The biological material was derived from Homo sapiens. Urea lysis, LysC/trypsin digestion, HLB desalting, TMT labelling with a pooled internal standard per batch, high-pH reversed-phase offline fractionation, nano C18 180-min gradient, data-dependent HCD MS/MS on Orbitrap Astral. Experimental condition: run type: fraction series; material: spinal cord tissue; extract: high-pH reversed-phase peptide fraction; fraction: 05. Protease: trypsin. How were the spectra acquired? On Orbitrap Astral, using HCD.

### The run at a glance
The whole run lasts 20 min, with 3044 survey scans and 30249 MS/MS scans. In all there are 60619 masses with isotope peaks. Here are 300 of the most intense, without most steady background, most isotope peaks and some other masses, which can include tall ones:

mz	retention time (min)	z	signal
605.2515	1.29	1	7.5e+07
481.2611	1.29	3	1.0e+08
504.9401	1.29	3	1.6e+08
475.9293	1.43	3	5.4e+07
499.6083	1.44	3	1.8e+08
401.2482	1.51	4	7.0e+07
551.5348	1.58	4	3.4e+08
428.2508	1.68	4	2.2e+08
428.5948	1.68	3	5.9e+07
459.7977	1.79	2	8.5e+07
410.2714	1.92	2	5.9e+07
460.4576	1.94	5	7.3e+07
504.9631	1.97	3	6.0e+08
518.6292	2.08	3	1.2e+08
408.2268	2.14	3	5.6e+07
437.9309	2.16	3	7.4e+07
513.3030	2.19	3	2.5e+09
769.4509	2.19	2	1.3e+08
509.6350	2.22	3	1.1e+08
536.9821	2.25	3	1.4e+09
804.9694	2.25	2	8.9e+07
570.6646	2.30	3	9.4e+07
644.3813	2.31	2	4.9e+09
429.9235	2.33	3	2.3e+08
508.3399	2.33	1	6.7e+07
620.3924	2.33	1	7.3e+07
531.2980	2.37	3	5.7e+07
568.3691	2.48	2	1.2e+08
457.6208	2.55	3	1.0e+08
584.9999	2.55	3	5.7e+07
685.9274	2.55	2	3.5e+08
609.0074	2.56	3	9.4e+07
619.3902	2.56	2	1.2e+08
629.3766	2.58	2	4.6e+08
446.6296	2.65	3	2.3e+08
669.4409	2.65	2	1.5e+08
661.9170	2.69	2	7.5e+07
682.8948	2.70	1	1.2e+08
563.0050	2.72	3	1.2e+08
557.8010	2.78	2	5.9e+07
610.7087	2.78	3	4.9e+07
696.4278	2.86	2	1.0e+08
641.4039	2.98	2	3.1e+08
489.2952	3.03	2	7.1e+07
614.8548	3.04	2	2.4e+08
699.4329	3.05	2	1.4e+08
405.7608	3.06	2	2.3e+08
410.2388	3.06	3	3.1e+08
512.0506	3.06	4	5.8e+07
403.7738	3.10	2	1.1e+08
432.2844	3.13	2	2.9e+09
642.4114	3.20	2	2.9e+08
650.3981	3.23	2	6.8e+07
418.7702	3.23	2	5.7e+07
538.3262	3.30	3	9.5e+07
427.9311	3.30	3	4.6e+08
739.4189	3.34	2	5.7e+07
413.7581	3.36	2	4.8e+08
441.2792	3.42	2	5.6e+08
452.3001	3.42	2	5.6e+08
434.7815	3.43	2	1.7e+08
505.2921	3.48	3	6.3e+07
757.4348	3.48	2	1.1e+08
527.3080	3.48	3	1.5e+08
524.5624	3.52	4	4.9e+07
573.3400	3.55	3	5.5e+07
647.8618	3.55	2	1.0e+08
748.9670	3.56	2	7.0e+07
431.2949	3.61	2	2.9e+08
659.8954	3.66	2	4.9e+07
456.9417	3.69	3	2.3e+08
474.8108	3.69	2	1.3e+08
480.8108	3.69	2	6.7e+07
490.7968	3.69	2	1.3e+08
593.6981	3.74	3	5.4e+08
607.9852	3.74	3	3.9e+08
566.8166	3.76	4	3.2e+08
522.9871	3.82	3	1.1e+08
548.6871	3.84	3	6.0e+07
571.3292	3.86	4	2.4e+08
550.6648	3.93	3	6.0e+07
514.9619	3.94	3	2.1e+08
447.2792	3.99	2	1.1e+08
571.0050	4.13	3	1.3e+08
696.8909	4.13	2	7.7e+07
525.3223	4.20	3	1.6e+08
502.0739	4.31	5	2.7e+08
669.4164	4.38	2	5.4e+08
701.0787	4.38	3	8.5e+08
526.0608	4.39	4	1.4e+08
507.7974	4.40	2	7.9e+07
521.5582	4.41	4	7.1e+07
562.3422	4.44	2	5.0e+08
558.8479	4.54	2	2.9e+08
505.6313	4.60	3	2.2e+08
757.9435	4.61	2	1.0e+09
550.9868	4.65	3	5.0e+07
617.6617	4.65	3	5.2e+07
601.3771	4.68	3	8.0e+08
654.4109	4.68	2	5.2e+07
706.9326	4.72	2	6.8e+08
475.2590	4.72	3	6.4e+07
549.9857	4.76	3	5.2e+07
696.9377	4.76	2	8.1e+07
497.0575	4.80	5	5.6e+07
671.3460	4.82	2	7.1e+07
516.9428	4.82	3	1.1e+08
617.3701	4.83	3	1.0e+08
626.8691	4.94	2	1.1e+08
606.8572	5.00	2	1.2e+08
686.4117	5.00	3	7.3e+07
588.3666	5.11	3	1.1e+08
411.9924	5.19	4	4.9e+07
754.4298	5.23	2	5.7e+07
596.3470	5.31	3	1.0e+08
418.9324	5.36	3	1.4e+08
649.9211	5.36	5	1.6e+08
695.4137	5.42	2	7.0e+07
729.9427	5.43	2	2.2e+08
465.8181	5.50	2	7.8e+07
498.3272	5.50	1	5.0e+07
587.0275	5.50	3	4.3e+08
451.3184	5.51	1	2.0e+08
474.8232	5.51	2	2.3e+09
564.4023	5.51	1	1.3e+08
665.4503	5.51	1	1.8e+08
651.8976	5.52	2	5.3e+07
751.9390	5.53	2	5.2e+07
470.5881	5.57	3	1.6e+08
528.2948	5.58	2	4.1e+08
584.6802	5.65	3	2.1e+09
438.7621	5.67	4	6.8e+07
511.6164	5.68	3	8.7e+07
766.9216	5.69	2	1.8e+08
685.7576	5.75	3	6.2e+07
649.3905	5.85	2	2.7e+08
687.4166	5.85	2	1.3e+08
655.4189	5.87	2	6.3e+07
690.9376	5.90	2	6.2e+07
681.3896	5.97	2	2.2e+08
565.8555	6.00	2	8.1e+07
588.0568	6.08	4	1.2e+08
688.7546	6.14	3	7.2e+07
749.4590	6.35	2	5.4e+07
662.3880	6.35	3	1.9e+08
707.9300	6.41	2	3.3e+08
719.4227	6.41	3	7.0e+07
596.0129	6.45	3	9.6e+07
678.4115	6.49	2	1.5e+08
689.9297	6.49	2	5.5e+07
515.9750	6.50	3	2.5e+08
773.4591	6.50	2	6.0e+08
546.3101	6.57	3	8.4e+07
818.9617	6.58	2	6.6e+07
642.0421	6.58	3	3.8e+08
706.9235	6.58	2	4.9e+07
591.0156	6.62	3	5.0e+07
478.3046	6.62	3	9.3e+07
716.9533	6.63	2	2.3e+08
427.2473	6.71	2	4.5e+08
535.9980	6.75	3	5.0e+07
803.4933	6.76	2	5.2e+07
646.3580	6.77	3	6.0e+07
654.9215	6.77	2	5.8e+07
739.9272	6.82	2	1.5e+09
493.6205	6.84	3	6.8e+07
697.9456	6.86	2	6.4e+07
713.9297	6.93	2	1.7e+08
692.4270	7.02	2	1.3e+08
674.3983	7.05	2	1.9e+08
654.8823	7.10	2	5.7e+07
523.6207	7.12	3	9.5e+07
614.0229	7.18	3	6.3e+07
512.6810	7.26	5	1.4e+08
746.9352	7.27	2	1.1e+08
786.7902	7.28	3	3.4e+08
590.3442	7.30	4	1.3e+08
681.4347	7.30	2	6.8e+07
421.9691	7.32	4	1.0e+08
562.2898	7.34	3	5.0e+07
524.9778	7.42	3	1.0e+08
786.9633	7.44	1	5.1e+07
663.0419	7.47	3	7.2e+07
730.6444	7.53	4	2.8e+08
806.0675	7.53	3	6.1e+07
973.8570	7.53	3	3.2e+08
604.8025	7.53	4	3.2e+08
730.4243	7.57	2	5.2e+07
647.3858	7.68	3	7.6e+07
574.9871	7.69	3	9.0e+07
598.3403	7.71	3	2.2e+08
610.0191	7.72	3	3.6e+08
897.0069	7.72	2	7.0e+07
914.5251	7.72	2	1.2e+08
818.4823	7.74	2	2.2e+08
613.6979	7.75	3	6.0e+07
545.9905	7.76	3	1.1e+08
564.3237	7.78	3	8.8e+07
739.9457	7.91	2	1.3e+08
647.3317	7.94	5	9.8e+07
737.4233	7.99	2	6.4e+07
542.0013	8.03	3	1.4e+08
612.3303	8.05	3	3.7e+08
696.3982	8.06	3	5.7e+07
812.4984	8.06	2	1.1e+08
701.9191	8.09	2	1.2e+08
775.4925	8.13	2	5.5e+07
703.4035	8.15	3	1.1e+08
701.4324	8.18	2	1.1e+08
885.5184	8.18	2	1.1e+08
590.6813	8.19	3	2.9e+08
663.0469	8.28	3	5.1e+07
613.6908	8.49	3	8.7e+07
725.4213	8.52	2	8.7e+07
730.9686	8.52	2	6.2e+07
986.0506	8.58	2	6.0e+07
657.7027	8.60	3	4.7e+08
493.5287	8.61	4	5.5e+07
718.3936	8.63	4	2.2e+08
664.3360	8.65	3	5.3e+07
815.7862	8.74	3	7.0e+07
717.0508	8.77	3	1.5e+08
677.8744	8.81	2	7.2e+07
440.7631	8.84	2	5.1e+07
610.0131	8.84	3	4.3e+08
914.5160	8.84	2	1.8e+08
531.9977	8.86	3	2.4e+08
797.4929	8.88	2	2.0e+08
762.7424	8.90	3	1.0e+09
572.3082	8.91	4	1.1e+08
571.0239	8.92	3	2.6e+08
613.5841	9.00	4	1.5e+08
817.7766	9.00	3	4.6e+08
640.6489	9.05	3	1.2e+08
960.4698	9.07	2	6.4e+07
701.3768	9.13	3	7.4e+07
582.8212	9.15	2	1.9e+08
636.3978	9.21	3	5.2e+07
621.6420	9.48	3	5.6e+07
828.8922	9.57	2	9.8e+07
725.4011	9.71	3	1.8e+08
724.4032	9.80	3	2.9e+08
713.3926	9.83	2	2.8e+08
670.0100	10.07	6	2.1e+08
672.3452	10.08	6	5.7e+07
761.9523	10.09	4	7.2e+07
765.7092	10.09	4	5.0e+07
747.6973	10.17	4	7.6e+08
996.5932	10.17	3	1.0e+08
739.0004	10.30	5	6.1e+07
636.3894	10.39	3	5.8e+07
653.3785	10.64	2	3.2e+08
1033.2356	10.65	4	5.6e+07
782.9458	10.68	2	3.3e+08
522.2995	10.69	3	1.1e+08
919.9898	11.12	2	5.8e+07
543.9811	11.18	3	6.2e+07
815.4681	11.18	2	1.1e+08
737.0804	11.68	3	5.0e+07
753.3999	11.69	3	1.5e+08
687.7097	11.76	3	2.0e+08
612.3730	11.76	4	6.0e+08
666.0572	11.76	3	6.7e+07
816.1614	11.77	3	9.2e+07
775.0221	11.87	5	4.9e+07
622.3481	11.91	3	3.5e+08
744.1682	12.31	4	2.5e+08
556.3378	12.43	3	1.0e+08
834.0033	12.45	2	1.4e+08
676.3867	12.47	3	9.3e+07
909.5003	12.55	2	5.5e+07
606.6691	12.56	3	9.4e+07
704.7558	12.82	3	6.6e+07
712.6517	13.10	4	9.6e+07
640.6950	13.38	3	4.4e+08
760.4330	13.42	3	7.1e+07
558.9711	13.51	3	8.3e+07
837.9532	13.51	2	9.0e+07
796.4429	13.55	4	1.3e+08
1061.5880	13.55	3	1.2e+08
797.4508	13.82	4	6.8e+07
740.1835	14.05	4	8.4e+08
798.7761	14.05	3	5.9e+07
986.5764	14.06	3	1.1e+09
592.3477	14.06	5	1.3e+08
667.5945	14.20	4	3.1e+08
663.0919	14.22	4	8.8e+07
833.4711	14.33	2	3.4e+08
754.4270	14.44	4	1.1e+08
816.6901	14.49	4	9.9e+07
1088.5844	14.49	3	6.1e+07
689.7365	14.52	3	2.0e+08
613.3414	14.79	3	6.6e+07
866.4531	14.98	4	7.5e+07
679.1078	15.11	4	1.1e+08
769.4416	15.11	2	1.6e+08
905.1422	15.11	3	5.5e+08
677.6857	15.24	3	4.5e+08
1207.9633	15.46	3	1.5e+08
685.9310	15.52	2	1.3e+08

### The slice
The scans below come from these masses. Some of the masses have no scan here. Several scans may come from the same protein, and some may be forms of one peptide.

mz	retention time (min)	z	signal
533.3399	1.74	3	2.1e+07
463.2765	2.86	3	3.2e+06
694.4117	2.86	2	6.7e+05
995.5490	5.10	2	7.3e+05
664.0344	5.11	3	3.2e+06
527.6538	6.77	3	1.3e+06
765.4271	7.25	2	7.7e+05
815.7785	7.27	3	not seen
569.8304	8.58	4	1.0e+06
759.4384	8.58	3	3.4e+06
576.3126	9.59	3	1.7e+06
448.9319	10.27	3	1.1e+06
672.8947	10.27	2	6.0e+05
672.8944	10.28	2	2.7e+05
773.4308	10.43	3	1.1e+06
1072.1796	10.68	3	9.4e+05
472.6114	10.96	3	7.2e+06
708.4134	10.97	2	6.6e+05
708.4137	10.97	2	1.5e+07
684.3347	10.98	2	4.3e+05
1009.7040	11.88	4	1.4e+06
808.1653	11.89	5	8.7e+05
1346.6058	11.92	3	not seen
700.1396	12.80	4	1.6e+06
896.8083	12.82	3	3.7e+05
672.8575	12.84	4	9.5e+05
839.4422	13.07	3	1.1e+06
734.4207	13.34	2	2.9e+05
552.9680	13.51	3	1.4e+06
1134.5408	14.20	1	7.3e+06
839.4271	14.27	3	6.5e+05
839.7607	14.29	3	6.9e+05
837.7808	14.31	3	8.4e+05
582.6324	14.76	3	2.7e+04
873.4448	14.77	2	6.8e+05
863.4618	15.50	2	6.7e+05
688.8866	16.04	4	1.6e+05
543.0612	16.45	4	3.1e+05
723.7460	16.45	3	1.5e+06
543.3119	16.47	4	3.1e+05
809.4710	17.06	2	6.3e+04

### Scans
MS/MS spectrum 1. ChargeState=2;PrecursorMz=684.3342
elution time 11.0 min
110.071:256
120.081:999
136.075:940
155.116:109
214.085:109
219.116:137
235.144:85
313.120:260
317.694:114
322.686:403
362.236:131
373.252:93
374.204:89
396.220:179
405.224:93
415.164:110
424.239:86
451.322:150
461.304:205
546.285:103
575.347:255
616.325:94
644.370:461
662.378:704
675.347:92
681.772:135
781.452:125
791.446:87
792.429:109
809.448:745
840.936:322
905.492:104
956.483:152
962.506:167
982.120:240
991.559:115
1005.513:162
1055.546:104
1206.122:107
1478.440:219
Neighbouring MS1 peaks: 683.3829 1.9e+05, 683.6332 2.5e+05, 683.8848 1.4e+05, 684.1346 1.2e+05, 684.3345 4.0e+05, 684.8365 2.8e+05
Assigned peaks: 120.081 [immonium F], 136.075 [immonium Y], 313.120 [y2], 362.236 [b1], 461.304 [b2], 575.347 [b3], 644.370 [b4-H2O], 662.378 [b4], 781.452 [a5], 809.448 [b5], 956.483 [b6], 991.559 [b7-CH4SO], 1055.546 [b7]
Sequence: (+304.21)-GVNSFM(+15.99)VYM
How sure: 99%

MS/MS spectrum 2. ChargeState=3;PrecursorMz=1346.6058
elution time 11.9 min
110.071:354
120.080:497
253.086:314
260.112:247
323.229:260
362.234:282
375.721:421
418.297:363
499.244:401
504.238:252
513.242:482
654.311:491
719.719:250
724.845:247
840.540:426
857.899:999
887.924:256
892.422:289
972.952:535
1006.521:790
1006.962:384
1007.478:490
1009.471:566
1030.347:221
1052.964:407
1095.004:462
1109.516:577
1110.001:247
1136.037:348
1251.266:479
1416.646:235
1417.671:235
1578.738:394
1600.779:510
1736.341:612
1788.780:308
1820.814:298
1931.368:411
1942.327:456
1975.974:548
Assigned peaks: 110.071 [immonium H], 120.080 [immonium F], 362.234 [b1], 504.238 [b7-H2O^2+], 513.242 [b7^2+], 724.845 [b10^2+], 857.899 [b12^2+]
Sequence: (+304.21)-GPC(+57.02)PDGHFYLEHSAAC(+57.02)LPC(+57.02)FC(+57.02)FGITSVC(+57.02)QSTR isolated at M+2
How sure: 60%

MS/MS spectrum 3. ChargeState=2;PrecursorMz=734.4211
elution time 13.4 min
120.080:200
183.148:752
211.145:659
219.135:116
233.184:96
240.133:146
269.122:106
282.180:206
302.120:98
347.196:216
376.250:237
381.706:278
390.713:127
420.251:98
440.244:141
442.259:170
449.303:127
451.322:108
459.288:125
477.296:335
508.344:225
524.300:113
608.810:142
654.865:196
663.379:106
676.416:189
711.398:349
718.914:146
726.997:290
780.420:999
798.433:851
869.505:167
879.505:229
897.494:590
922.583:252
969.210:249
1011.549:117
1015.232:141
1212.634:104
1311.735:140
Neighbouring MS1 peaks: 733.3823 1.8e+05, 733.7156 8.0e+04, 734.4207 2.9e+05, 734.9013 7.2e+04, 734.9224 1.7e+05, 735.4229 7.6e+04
Assigned peaks: 120.080 [immonium F], 183.148 [internal-PL-CO], 211.145 [internal-PL], 219.135 [y2], 282.180 [internal-PLA], 376.250 [b1], 449.303 [a2], 459.288 [b2-H2O], 477.296 [b2], 711.398 [b4], 780.420 [b5-H2O], 798.433 [b5], 869.505 [a6], 879.505 [b6-H2O], 897.494 [b6]
Sequence: (+304.21)-ATFSSVPLAASI
How sure: 99%

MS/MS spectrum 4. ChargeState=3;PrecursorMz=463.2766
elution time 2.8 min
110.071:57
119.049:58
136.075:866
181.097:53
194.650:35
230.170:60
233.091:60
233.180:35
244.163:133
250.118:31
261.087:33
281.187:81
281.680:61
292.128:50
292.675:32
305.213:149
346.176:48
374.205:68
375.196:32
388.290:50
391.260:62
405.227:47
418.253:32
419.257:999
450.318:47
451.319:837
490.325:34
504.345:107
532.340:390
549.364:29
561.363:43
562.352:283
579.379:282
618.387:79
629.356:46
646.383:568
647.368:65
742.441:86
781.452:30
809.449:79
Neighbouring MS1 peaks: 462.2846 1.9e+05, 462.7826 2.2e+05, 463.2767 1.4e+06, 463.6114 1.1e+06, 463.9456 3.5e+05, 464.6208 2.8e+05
Assigned peaks: 136.075 [immonium Y], 281.680 [y3-NH3^2+], 292.128 [internal-YGA], 305.213 [tag ion], 391.260 [a1], 419.257 [b1], 451.319 [y1], 504.345 [y2-H2O], 561.363 [y3-H2O], 562.352 [y3-NH3], 579.379 [y3], 618.387 [a4], 629.356 [b4-NH3], 646.383 [b4], 742.441 [y4], 781.452 [a5], 809.449 [b5]
Sequence: (+304.21)-NGAVYGAK(+304.21)
How sure: 95%

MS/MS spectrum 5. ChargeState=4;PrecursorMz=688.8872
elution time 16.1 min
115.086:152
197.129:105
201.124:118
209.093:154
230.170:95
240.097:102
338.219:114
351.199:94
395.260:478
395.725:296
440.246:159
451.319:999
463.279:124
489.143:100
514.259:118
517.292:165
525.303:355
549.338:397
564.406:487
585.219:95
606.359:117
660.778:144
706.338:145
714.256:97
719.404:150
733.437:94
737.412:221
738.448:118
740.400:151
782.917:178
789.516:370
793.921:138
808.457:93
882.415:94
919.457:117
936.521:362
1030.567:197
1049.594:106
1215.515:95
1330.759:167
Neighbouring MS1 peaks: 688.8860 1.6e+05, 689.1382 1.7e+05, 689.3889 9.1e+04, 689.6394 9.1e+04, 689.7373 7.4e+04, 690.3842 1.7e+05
Assigned peaks: 201.124 [internal-IS], 338.219 [y3-NH3^2+], 395.260 [y4^2+], 451.319 [y1], 489.143 [internal-DEDE], 517.292 [y6^2+], 549.338 [b2], 564.406 [y2], 719.404 [b4-H2O], 737.412 [b4], 789.516 [y4], 808.457 [b5], 936.521 [b7], 1049.594 [b8]
Sequence: (+304.21)-MITSAAGIISLLDEDEPQLK(+304.21)
How sure: 90%

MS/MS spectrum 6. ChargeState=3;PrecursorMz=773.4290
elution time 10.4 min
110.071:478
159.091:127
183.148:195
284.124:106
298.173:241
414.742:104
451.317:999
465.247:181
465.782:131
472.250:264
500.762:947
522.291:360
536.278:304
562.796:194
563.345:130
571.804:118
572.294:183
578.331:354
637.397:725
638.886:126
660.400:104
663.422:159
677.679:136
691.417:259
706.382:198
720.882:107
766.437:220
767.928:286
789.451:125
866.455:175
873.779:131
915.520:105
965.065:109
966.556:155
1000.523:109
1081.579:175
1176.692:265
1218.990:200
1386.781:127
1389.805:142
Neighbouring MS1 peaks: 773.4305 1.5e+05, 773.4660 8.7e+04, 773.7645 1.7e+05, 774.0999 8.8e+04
Assigned peaks: 110.071 [immonium H], 159.091 [immonium W], 298.173 [internal-PIS], 414.742 [b4^2+], 451.317 [y1], 465.247 [b1], 472.250 [b5^2+], 500.762 [b6^2+], 536.278 [b7^2+], 562.796 [b8-H2O^2+], 571.804 [b8^2+], 578.331 [b2], 637.397 [y2], 663.422 [a3], 691.417 [b3], 766.437 [y3], 767.928 [b12-H2O^2+], 966.556 [y5], 1000.523 [b6], 1176.692 [y7]
Sequence: (+304.21)-C(+57.02)LIHDGAAPISLEWK(+304.21)
How sure: 99%

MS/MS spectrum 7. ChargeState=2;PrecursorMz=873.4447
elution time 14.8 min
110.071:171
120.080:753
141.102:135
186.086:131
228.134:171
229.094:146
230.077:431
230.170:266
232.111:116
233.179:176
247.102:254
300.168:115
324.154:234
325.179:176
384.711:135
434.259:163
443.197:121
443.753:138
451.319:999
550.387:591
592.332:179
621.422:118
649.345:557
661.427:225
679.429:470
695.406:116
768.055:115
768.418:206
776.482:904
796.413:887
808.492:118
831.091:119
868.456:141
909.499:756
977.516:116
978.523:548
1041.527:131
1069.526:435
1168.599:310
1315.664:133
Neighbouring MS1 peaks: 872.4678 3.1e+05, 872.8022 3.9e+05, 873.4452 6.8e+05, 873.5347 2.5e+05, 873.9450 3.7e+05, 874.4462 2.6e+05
Assigned peaks: 120.080 [immonium F], 229.094 [y2-H2O], 230.077 [y2-NH3], 247.102 [y2], 592.332 [b3], 649.345 [b4], 768.418 [a5], 796.413 [b5], 909.499 [b6], 1041.527 [a7], 1069.526 [b7], 1168.599 [b8], 1315.664 [b9]
Sequence: (+304.21)-TGEGFLC(+57.02)VFAINN
How sure: 99%

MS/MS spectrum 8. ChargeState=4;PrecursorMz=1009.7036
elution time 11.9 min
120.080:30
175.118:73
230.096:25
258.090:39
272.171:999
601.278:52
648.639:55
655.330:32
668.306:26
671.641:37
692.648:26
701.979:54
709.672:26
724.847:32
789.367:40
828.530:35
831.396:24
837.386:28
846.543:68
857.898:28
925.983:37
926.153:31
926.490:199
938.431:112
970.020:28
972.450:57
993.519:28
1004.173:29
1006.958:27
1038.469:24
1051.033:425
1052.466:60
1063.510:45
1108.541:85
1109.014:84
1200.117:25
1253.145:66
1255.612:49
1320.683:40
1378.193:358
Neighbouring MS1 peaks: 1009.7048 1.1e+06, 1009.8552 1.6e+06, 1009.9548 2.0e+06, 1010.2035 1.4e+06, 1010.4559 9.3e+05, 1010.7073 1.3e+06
Assigned peaks: 120.080 [immonium F], 175.118 [y1], 601.278 [b13^3+], 648.639 [b15^3+], 668.306 [b9^2+], 701.979 [b16^3+], 724.847 [b10^2+], 789.367 [b11^2+], 831.396 [b5], 837.386 [y7], 857.898 [b12^2+], 938.431 [y8], 972.450 [b15^2+], 1052.466 [b16^2+], 1108.541 [y10], 1109.014 [b17^2+], 1255.612 [y11]
Sequence: (+304.21)-GPC(+57.02)PDGHFYLEHSAAC(+57.02)LPC(+57.02)FC(+57.02)FGITSVC(+57.02)QSTR
How sure: 90%

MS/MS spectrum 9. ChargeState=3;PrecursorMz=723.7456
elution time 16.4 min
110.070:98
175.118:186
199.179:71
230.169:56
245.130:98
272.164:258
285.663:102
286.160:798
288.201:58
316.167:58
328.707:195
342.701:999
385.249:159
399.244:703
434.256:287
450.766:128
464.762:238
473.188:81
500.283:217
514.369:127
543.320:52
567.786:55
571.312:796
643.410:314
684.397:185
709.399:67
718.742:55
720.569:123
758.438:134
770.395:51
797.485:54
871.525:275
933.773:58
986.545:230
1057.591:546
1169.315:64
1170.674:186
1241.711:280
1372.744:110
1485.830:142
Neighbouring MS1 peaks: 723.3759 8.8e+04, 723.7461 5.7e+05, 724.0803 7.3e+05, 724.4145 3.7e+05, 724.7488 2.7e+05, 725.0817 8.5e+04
Assigned peaks: 110.070 [immonium H], 175.118 [y1], 245.130 [internal-LM], 286.160 [b2^2+], 288.201 [y2], 316.167 [internal-LMA], 342.701 [b3^2+], 399.244 [b4^2+], 434.256 [b1], 464.762 [b5^2+], 473.188 [internal-DLDE], 500.283 [b6^2+], 514.369 [y4], 543.320 [a2], 571.312 [b2], 643.410 [y5], 684.397 [b3], 758.438 [y6], 797.485 [b4], 871.525 [y7], 986.545 [y8], 1057.591 [y9], 1170.674 [y10], 1241.711 [y11], 1372.744 [y12], 1485.830 [y13]
Sequence: (+304.21)-EHLLMALADLDELLIR
How sure: 99%

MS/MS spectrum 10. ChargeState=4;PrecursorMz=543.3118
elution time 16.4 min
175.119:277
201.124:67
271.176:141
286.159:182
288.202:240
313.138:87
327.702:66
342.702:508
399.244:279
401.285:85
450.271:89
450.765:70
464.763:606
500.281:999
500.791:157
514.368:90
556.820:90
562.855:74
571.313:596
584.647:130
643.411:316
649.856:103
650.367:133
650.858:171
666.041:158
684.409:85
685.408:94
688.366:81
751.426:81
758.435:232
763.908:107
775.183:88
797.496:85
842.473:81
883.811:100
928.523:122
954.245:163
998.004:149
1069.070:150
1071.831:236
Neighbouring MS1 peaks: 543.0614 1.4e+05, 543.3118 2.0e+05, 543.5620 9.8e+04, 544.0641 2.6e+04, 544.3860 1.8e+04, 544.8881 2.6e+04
Assigned peaks: 175.119 [y1], 271.176 [y2-NH3], 286.159 [b2^2+], 288.202 [y2], 342.702 [b3^2+], 399.244 [b4^2+], 401.285 [y3], 464.763 [b5^2+], 500.281 [b6^2+], 514.368 [y4], 556.820 [b7^2+], 571.313 [b2], 643.411 [y5], 649.856 [b9^2+], 758.435 [y6], 763.908 [b11^2+], 928.523 [b5]
Sequence: (+304.21)-EHLLMALADLDELLIR isolated at M+1
How sure: 99%

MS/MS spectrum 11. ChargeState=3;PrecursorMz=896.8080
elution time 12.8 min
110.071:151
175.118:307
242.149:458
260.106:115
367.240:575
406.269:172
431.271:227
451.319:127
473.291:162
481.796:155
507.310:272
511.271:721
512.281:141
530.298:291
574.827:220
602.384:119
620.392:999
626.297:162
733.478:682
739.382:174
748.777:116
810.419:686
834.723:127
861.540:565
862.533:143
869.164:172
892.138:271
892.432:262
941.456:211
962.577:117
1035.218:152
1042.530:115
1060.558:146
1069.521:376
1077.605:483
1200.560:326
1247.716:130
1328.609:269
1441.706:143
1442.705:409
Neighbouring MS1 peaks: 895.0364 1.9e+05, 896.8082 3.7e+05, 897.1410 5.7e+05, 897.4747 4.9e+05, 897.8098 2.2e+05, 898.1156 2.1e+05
Assigned peaks: 110.071 [immonium H], 175.118 [y1], 242.149 [internal-LQ], 260.106 [internal-QM], 507.310 [b2], 511.271 [y4], 602.384 [b3-H2O], 620.392 [b3], 626.297 [y5], 733.478 [b4], 739.382 [y6], 810.419 [y7], 861.540 [b5], 941.456 [y8], 962.577 [b6], 1069.521 [y9], 1077.605 [b7], 1200.560 [y10], 1247.716 [b9], 1328.609 [y11], 1441.706 [y12]
Sequence: (+304.21)-TTLLQTDAVLQMQMAIDQAHR
How sure: 99%

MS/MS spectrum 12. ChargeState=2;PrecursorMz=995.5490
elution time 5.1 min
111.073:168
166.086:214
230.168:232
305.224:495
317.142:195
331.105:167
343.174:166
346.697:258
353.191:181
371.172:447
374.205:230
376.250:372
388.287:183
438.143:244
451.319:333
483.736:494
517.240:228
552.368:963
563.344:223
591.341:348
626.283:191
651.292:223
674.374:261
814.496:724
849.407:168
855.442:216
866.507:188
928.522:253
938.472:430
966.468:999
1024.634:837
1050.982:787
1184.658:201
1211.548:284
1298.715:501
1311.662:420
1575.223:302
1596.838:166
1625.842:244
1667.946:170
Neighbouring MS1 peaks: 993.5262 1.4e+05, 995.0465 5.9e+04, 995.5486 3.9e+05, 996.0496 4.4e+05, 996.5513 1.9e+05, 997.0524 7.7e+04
Assigned peaks: 317.142 [internal-SQT], 371.172 [internal-C(+57.02)PL], 374.205 [internal-PLY], 376.250 [b1], 451.319 [y1], 552.368 [y2], 563.344 [a3], 591.341 [b3], 674.374 [b4-H2O], 814.496 [y4], 938.472 [a6], 966.468 [b6], 1024.634 [y6], 1184.658 [y7], 1298.715 [y8], 1596.838 [y11-H2O]
Sequence: (+304.21)-ASQTNC(+57.02)PLYVTK(+304.21)
How sure: 99%

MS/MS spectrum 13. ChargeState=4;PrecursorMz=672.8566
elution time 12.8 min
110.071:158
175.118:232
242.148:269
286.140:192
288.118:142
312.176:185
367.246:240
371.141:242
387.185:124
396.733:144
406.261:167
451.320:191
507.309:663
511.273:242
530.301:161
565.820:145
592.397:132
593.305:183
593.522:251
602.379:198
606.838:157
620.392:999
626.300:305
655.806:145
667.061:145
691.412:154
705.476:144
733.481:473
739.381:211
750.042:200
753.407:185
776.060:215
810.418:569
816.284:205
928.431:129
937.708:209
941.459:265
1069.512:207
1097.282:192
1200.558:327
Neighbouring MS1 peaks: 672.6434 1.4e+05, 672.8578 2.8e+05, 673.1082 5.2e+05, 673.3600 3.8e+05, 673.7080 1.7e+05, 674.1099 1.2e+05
The same neutral mass as scan 11, in a different charge state and at about the same time. The peaks in common include scan 11's y1, y4, y5, y6, y7, y8, y9 and y10.
Assigned peaks: 110.071 [immonium H], 175.118 [y1], 242.148 [internal-LQ], 286.140 [internal-DAV], 288.118 [internal-TDA], 312.176 [y2], 387.185 [internal-TDAV], 406.261 [b1], 507.309 [b2], 511.273 [y4], 592.397 [a3], 602.379 [b3-H2O], 620.392 [b3], 626.300 [y5], 655.806 [y11-H2O^2+], 705.476 [a4], 733.481 [b4], 739.381 [y6], 810.418 [y7], 941.459 [y8], 1069.512 [y9], 1200.558 [y10]
Sequence: (+304.21)-TTLLQTDAVLQMQMAIDQAHR
How sure: 99%

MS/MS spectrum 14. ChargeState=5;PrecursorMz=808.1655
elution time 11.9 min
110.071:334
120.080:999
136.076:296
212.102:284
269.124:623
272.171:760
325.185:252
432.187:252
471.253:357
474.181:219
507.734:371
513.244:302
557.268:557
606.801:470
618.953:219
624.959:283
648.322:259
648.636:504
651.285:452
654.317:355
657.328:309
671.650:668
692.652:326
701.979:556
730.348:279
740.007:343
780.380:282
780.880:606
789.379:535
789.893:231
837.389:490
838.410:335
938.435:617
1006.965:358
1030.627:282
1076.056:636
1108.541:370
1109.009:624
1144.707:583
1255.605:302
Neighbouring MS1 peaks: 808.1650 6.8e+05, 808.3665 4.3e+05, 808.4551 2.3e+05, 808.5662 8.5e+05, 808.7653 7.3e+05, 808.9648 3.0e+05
Assigned peaks: 110.071 [immonium H], 120.080 [immonium F], 136.076 [immonium Y], 513.244 [b7^2+], 624.959 [b14^3+], 648.636 [b15^3+], 651.285 [y5], 701.979 [b16^3+], 789.379 [b11^2+], 837.389 [y7], 938.435 [y8], 1108.541 [y10], 1109.009 [b17^2+], 1255.605 [y11]
Sequence: (+304.21)-GPC(+57.02)PDGHFYLEHSAAC(+57.02)LPC(+57.02)FC(+57.02)FGITSVC(+57.02)QSTR isolated at M+1
How sure: 90%

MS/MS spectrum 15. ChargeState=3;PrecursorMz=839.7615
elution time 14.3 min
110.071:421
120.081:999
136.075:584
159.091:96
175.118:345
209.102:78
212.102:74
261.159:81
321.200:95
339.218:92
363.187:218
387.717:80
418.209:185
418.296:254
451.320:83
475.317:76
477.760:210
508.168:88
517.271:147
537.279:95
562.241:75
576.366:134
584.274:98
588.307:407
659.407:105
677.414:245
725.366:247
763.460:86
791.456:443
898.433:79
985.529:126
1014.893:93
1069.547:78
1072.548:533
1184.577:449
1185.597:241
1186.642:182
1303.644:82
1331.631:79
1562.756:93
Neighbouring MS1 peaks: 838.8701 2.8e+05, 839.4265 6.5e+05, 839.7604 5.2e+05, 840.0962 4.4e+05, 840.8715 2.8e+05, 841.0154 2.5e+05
Assigned peaks: 110.071 [immonium H], 120.081 [immonium F], 136.075 [immonium Y], 175.118 [y1], 209.102 [internal-HA], 261.159 [internal-FL], 363.187 [y6^2+], 418.296 [b1], 475.317 [b2], 508.168 [internal-NYDD], 517.271 [y4], 576.366 [b3], 588.307 [y5], 659.407 [b4-H2O], 677.414 [b4], 725.366 [y6], 763.460 [a5], 791.456 [b5], 1069.547 [b7], 1072.548 [y9], 1184.577 [b8], 1303.644 [a9], 1331.631 [b9], 1562.756 [y13]
Sequence: (+304.21)-LGTTNYDDFLSFIHAVQDR isolated at M+1
How sure: 99%

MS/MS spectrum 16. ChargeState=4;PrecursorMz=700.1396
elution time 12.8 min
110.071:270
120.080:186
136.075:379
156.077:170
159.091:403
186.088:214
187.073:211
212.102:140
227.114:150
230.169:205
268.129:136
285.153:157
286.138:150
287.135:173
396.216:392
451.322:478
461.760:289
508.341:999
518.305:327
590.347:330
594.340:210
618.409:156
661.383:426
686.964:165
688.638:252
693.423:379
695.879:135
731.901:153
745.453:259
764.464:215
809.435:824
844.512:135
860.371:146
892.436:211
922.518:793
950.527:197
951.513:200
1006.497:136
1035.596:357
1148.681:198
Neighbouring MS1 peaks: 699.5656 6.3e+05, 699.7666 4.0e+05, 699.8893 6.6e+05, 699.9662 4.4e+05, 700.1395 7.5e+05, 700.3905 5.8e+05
Assigned peaks: 159.091 [immonium W], 186.088 [internal-QG], 187.073 [internal-GE], 268.129 [internal-GVE-H2O], 286.138 [internal-GVE], 451.322 [y1], 508.341 [y2], 594.340 [b3], 693.423 [y4], 731.901 [y12^2+], 764.464 [y5], 809.435 [b6], 922.518 [b7], 950.527 [y7], 1035.596 [b8], 1148.681 [b9]
Sequence: (+304.21)-TSTASGLLLWQGVEVGEAGQGK(+304.21) isolated at M+1
How sure: 99%

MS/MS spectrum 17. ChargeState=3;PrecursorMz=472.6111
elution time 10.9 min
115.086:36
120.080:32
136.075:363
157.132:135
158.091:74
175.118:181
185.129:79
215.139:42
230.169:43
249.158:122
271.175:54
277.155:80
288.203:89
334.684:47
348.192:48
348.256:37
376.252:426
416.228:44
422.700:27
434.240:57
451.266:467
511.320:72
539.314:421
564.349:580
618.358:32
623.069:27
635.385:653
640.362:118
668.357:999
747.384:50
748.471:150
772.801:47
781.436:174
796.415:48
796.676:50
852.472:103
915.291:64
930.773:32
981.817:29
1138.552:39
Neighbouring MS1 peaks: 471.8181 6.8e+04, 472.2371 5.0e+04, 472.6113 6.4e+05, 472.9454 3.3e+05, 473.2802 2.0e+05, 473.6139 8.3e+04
Assigned peaks: 136.075 [immonium Y], 157.132 [internal-LA-CO], 158.091 [y1-NH3], 175.118 [y1], 185.129 [internal-LA], 249.158 [internal-LY-CO], 271.175 [y2-NH3], 277.155 [internal-LY], 288.203 [y2], 348.192 [internal-ALY], 348.256 [a1], 376.252 [b1], 434.240 [y3-NH3], 451.266 [y3], 511.320 [a2], 539.314 [b2], 564.349 [y4], 618.358 [y5-NH3], 635.385 [y5], 640.362 [a3], 668.357 [b3], 748.471 [y6], 781.436 [b4], 852.472 [b5]
Sequence: (+304.21)-AYELALYLR
How sure: 99%

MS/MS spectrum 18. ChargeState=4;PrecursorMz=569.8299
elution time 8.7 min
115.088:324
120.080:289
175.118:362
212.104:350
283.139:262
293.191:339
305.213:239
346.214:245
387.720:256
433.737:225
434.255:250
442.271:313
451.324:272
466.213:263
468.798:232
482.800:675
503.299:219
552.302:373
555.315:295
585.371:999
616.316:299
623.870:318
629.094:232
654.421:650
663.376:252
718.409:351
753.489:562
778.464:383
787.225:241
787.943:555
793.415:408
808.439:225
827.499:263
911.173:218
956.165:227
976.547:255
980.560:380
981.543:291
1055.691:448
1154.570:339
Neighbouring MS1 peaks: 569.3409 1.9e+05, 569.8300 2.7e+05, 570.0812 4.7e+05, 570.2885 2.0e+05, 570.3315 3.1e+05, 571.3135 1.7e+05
Assigned peaks: 175.118 [y1], 283.139 [internal-PNA], 293.191 [y5^2+], 305.213 [tag ion], 442.271 [b1], 482.800 [b6^2+], 585.371 [y5], 623.870 [b9-H2O^2+], 654.421 [b3], 753.489 [b4], 827.499 [y7]
Sequence: (+304.21)-HLVVPNAQTGQLEPLLSR
How sure: 90%

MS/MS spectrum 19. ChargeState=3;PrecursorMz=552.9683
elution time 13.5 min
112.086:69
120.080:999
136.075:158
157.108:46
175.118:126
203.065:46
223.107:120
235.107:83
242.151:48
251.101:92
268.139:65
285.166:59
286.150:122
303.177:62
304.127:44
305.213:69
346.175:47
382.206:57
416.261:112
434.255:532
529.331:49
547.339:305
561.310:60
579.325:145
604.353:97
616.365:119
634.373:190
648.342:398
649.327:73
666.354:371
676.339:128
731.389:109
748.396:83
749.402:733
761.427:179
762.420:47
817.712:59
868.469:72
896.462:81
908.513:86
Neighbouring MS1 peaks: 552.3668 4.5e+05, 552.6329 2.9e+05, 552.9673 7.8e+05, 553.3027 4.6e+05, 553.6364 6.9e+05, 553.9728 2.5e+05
Assigned peaks: 112.086 [immonium R-NH3], 120.080 [immonium F], 136.075 [immonium Y], 157.108 [y1-H2O], 175.118 [y1], 203.065 [internal-SD], 242.151 [internal-LQ], 285.166 [y2-H2O], 286.150 [y2-NH3], 303.177 [y2], 305.213 [tag ion], 346.175 [internal-IS(-18.01)Y], 416.261 [y3], 434.255 [b1], 529.331 [b2-H2O], 547.339 [b2], 561.310 [y4-H2O], 579.325 [y4], 616.365 [b3-H2O], 634.373 [b3], 648.342 [y5], 731.389 [b4-H2O], 749.402 [b4], 761.427 [y6], 868.469 [a5], 896.462 [b5], 908.513 [y7]
Sequence: (+304.21)-ELSDFIS(-18.01)YLQR
How sure: 70%

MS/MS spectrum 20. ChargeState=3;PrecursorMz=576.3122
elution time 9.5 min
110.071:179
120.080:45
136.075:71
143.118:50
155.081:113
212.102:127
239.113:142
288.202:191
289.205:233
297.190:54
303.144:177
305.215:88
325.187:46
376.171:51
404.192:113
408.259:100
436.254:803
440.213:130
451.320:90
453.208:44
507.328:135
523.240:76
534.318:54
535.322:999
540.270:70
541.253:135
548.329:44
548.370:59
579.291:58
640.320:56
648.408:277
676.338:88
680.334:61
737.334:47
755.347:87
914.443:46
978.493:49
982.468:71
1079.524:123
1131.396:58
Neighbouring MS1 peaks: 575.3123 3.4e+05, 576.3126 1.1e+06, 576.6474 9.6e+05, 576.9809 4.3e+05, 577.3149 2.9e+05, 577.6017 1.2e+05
Assigned peaks: 110.071 [immonium H], 120.080 [immonium F], 155.081 [internal-PG], 212.102 [internal-PGG], 239.113 [internal-HT], 303.144 [y2], 305.215 [tag ion], 325.187 [internal-IPGG], 376.171 [internal-HTH], 404.192 [y3], 408.259 [a1], 436.254 [b1], 440.213 [internal-PGGID], 453.208 [internal-DVHT], 507.328 [a2], 523.240 [y4-H2O], 535.322 [b2], 540.270 [y10^2+], 541.253 [y4], 640.320 [y5], 648.408 [b3], 737.334 [y6-H2O], 755.347 [y6], 982.468 [y9], 1079.524 [y10]
Sequence: (+304.21)-MVIPGGIDVHTHF
How sure: 99%

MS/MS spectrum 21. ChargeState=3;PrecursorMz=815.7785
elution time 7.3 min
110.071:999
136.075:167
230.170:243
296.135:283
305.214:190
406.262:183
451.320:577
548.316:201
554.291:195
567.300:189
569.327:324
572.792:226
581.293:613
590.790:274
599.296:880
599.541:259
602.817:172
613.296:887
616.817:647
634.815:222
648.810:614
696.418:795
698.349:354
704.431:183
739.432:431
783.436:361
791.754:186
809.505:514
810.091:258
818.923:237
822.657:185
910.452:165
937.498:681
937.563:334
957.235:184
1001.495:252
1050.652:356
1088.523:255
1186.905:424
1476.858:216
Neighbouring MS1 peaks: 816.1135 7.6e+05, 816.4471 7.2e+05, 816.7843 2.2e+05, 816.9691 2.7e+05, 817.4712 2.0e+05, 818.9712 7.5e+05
Assigned peaks: 110.071 [immonium H], 136.075 [immonium Y], 296.135 [internal-SHA], 305.214 [tag ion], 406.262 [b1], 451.320 [y1], 569.327 [b2], 613.296 [b8^2+], 648.810 [b9^2+], 696.418 [y4], 698.349 [b10^2+], 739.432 [b4], 809.505 [y5], 818.923 [b12^2+], 937.498 [b6-CH4SO], 937.563 [y6], 1001.495 [b6], 1050.652 [y7], 1088.523 [b7]
Sequence: (+304.21)-TYGLM(+15.99)DSHAVLQISSAK(+304.21)
How sure: 99%

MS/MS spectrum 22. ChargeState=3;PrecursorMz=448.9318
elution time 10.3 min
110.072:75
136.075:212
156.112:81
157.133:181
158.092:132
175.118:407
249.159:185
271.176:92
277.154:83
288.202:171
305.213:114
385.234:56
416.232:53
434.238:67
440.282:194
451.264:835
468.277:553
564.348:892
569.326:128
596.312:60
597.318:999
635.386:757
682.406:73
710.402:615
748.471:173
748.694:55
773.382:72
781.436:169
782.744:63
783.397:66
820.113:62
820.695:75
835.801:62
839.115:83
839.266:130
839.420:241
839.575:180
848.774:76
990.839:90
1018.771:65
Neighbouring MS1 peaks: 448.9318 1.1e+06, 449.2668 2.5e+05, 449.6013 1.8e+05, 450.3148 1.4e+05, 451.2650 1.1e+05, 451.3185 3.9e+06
Against scan 17, the neutral mass is about 71.04 Da lighter. Recurring here: scan 17's y1, y2, y3, y4, y5 and y6. Shifted by that mass: scan 17's b2 to 468.277 (b1 here), b3 to 597.318 (b2 here), b4 to 710.402 (b3 here), b5 to 781.436 (b4 here).
Assigned peaks: 136.075 [immonium Y], 158.092 [y1-NH3], 175.118 [y1], 249.159 [internal-LY-CO], 271.176 [y2-NH3], 277.154 [internal-LY], 288.202 [y2], 305.213 [tag ion], 434.238 [y3-NH3], 440.282 [a1], 451.264 [y3], 468.277 [b1], 564.348 [y4], 569.326 [a2], 597.318 [b2], 635.386 [y5], 682.406 [a3], 710.402 [b3], 748.471 [y6], 781.436 [b4]
Sequence: (+304.21)-YELALYLR
How sure: 99%

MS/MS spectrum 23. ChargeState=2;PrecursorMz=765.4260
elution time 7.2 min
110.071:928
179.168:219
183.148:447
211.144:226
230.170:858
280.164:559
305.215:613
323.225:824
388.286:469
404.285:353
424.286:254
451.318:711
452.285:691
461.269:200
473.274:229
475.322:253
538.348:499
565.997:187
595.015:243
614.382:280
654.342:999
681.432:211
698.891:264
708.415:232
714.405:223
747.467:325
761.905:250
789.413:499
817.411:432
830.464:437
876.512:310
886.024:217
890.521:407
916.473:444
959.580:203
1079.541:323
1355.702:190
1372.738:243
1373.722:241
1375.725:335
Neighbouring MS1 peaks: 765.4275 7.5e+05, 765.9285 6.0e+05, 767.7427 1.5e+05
Assigned peaks: 305.215 [tag ion], 424.286 [a1], 451.318 [y1], 452.285 [b1], 614.382 [y2], 654.342 [b3], 789.413 [a4], 817.411 [b4], 876.512 [y4], 916.473 [b5], 1079.541 [b6]
Sequence: (+304.21)-FSDYVYK(+304.21)
How sure: 98%

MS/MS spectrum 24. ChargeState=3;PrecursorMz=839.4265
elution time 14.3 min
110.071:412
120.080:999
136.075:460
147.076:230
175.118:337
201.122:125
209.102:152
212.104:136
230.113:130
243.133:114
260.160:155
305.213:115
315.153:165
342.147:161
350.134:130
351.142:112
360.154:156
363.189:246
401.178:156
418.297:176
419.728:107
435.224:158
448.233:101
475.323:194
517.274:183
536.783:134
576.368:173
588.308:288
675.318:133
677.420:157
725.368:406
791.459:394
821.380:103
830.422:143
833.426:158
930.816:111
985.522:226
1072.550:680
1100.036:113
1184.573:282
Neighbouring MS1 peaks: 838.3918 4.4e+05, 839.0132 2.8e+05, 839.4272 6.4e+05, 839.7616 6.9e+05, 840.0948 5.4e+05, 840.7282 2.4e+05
Assigned peaks: 110.071 [immonium H], 120.080 [immonium F], 136.075 [immonium Y], 175.118 [y1], 201.122 [internal-LS], 209.102 [internal-HA], 305.213 [tag ion], 363.189 [y6^2+], 401.178 [y3-NH3], 418.297 [b1], 419.728 [y7^2+], 475.323 [b2], 517.274 [y4], 536.783 [y9^2+], 576.368 [b3], 588.308 [y5], 677.420 [b4], 725.368 [y6], 791.459 [b5], 833.426 [parent-H2O^3+], 985.522 [y8], 1072.550 [y9], 1184.573 [b8]
Sequence: (+304.21)-LGTTNYDDFLSFIHAVQDR
How sure: 99%

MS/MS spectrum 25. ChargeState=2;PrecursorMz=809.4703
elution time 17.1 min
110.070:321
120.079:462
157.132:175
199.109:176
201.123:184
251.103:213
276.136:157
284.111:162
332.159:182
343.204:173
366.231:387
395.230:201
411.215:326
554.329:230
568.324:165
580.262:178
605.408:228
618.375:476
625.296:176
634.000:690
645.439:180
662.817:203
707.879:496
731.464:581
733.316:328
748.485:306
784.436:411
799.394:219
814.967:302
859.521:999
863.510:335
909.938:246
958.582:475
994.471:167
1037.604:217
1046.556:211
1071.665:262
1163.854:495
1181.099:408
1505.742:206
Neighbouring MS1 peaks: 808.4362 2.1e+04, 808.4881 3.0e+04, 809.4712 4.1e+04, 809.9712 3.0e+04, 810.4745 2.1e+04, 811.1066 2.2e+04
Assigned peaks: 618.375 [b3], 731.464 [b4], 859.521 [b5], 958.582 [b6], 1071.665 [b7]
Sequence: (+304.21)-AELLQVLQSLEA
How sure: 60%

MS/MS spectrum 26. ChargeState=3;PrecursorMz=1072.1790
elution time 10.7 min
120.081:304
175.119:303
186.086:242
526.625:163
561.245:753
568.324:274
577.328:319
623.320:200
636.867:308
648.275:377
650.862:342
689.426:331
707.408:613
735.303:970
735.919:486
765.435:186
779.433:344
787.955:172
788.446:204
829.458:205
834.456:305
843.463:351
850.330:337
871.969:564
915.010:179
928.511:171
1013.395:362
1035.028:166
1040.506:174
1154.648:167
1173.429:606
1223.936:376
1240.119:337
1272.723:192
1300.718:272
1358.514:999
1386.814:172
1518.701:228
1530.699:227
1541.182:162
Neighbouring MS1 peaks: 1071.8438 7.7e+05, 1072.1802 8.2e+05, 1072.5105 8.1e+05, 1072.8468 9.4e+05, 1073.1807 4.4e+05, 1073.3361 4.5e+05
Assigned peaks: 120.081 [immonium F], 175.119 [y1], 186.086 [internal-QG], 561.245 [y4], 568.324 [b7-H2O^2+], 577.328 [b7^2+], 648.275 [y5], 650.862 [b8^2+], 689.426 [b3], 707.408 [b9^2+], 735.303 [y6], 735.919 [b10^2+], 779.433 [b11^2+], 834.456 [b12-H2O^2+], 843.463 [b12^2+], 850.330 [y7], 871.969 [b13^2+], 928.511 [b14^2+], 1013.395 [y8], 1173.429 [y9], 1240.119 [b19^2+], 1272.723 [a8], 1300.718 [b8], 1358.514 [y11]
Sequence: (+304.21)-RLDLTYSFLGSQGIGQC(+57.02)YDSSPC(+57.02)ER isolated at M+1
How sure: 99%

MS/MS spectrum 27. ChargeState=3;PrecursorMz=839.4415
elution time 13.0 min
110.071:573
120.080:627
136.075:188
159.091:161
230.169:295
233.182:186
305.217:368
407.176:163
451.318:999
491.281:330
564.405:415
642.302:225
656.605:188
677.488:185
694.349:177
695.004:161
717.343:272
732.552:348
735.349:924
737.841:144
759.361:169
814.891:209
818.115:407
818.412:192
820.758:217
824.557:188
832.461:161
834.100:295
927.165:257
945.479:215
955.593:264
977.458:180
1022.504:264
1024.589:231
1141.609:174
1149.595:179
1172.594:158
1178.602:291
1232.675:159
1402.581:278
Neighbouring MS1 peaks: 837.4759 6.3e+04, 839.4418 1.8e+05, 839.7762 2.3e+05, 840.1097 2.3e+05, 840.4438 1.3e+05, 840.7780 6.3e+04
Assigned peaks: 110.071 [immonium H], 120.080 [immonium F], 305.217 [tag ion], 407.176 [internal-QMF], 451.318 [y1], 491.281 [b2], 564.405 [y2], 677.488 [y3], 717.343 [b10^2+], 735.349 [b4], 818.115 [parent-CH4SO^3+], 824.557 [y4], 945.479 [b6], 955.593 [y5]
Sequence: (+304.21)-ADEDPIM(+15.99)GFHQMFLLK(+304.21)
How sure: 98%

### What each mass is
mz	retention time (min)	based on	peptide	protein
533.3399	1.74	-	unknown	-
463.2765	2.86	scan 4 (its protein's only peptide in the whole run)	(+304.21)-NGAVYGAK(+304.21)	PXMP4 (rests on one peptide)
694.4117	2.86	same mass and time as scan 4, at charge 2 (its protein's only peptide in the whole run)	(+304.21)-NGAVYGAK(+304.21)	PXMP4 (rests on one peptide)
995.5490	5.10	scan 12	(+304.21)-ASQTNC(+57.02)PLYVTK(+304.21)	DPYSL3
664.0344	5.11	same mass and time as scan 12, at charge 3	(+304.21)-ASQTNC(+57.02)PLYVTK(+304.21)	DPYSL3
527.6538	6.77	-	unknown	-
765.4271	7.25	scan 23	(+304.21)-FSDYVYK(+304.21)	DPYSL3
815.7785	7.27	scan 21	(+304.21)-TYGLM(+15.99)DSHAVLQISSAK(+304.21)	HSPG2
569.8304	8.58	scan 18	(+304.21)-HLVVPNAQTGQLEPLLSR	PRODH
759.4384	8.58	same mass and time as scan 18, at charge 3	(+304.21)-HLVVPNAQTGQLEPLLSR	PRODH
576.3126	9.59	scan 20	(+304.21)-MVIPGGIDVHTHF	DPYSL3
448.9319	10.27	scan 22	(+304.21)-YELALYLR	PFN2
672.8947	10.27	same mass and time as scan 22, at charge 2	(+304.21)-YELALYLR	PFN2
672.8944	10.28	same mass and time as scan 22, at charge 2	(+304.21)-YELALYLR	PFN2
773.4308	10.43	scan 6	(+304.21)-C(+57.02)LIHDGAAPISLEWK(+304.21)	HSPG2
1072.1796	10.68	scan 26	(+304.21)-RLDLTYSFLGSQGIGQC(+57.02)YDSSPC(+57.02)ER isolated at M+1	HSPG2
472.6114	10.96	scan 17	(+304.21)-AYELALYLR	PFN2
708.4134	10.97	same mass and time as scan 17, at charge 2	(+304.21)-AYELALYLR	PFN2
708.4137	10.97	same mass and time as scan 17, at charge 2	(+304.21)-AYELALYLR	PFN2
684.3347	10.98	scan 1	(+304.21)-GVNSFM(+15.99)VYM	DPYSL3
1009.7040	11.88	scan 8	(+304.21)-GPC(+57.02)PDGHFYLEHSAAC(+57.02)LPC(+57.02)FC(+57.02)FGITSVC(+57.02)QSTR	HSPG2
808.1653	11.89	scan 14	(+304.21)-GPC(+57.02)PDGHFYLEHSAAC(+57.02)LPC(+57.02)FC(+57.02)FGITSVC(+57.02)QSTR isolated at M+1	HSPG2
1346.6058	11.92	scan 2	(+304.21)-GPC(+57.02)PDGHFYLEHSAAC(+57.02)LPC(+57.02)FC(+57.02)FGITSVC(+57.02)QSTR isolated at M+2 (uncertain)	HSPG2, if the peptide is right
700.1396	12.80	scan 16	(+304.21)-TSTASGLLLWQGVEVGEAGQGK(+304.21) isolated at M+1	HSPG2
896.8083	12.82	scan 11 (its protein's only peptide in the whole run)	(+304.21)-TTLLQTDAVLQMQMAIDQAHR	HERC4 (rests on one peptide)
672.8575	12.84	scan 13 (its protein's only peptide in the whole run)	(+304.21)-TTLLQTDAVLQMQMAIDQAHR	HERC4 (rests on one peptide)
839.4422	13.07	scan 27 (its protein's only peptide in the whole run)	(+304.21)-ADEDPIM(+15.99)GFHQMFLLK(+304.21)	NUTF2 (rests on one peptide)
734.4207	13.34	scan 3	(+304.21)-ATFSSVPLAASI	HSPG2
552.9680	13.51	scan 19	(+304.21)-ELSDFIS(-18.01)YLQR (uncertain)	PDIA3, if the peptide is right
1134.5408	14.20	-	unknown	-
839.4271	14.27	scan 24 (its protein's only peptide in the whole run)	(+304.21)-LGTTNYDDFLSFIHAVQDR	STON2 (rests on one peptide)
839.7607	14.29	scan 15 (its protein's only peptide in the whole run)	(+304.21)-LGTTNYDDFLSFIHAVQDR isolated at M+1	STON2 (rests on one peptide)
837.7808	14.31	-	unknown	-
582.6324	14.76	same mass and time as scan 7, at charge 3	(+304.21)-TGEGFLC(+57.02)VFAINN	HRAS (or a close relative)
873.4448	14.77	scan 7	(+304.21)-TGEGFLC(+57.02)VFAINN	HRAS (or a close relative)
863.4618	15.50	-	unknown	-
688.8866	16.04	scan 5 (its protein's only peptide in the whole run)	(+304.21)-MITSAAGIISLLDEDEPQLK(+304.21)	PSMD1 (rests on one peptide)
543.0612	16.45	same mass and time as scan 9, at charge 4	(+304.21)-EHLLMALADLDELLIR	HSPG2
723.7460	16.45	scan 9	(+304.21)-EHLLMALADLDELLIR	HSPG2
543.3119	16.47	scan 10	(+304.21)-EHLLMALADLDELLIR isolated at M+1	HSPG2
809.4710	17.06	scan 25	(+304.21)-AELLQVLQSLEA (uncertain)	HSPG2, if the peptide is right

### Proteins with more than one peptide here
- Scans 1, 12, 20 and 23: 4 peptides of Dihydropyrimidinase-related protein 3 (DPYSL3, Q14195). These scans cover residues 64-76, 160-168, 243-254 and 474-480 of its 570 residues.
- Scans 3, 6, 8, 9, 10, 14, 16, 21 and 26: 7 peptides of Basement membrane-specific heparan sulfate proteoglycan core protein (HSPG2, P98160). These scans cover residues 503-534, 1479-1506, 3043-3057, 3160-3176, 4086-4110 and 4236-4257 of its 4391 residues. Scans 2 and 25 may belong here too.
- Scans 17 and 22: 2 peptides of Isoform IIb of Profilin-2 (PFN2, P35080-2). These scans cover residues 128-136 of its 140 residues.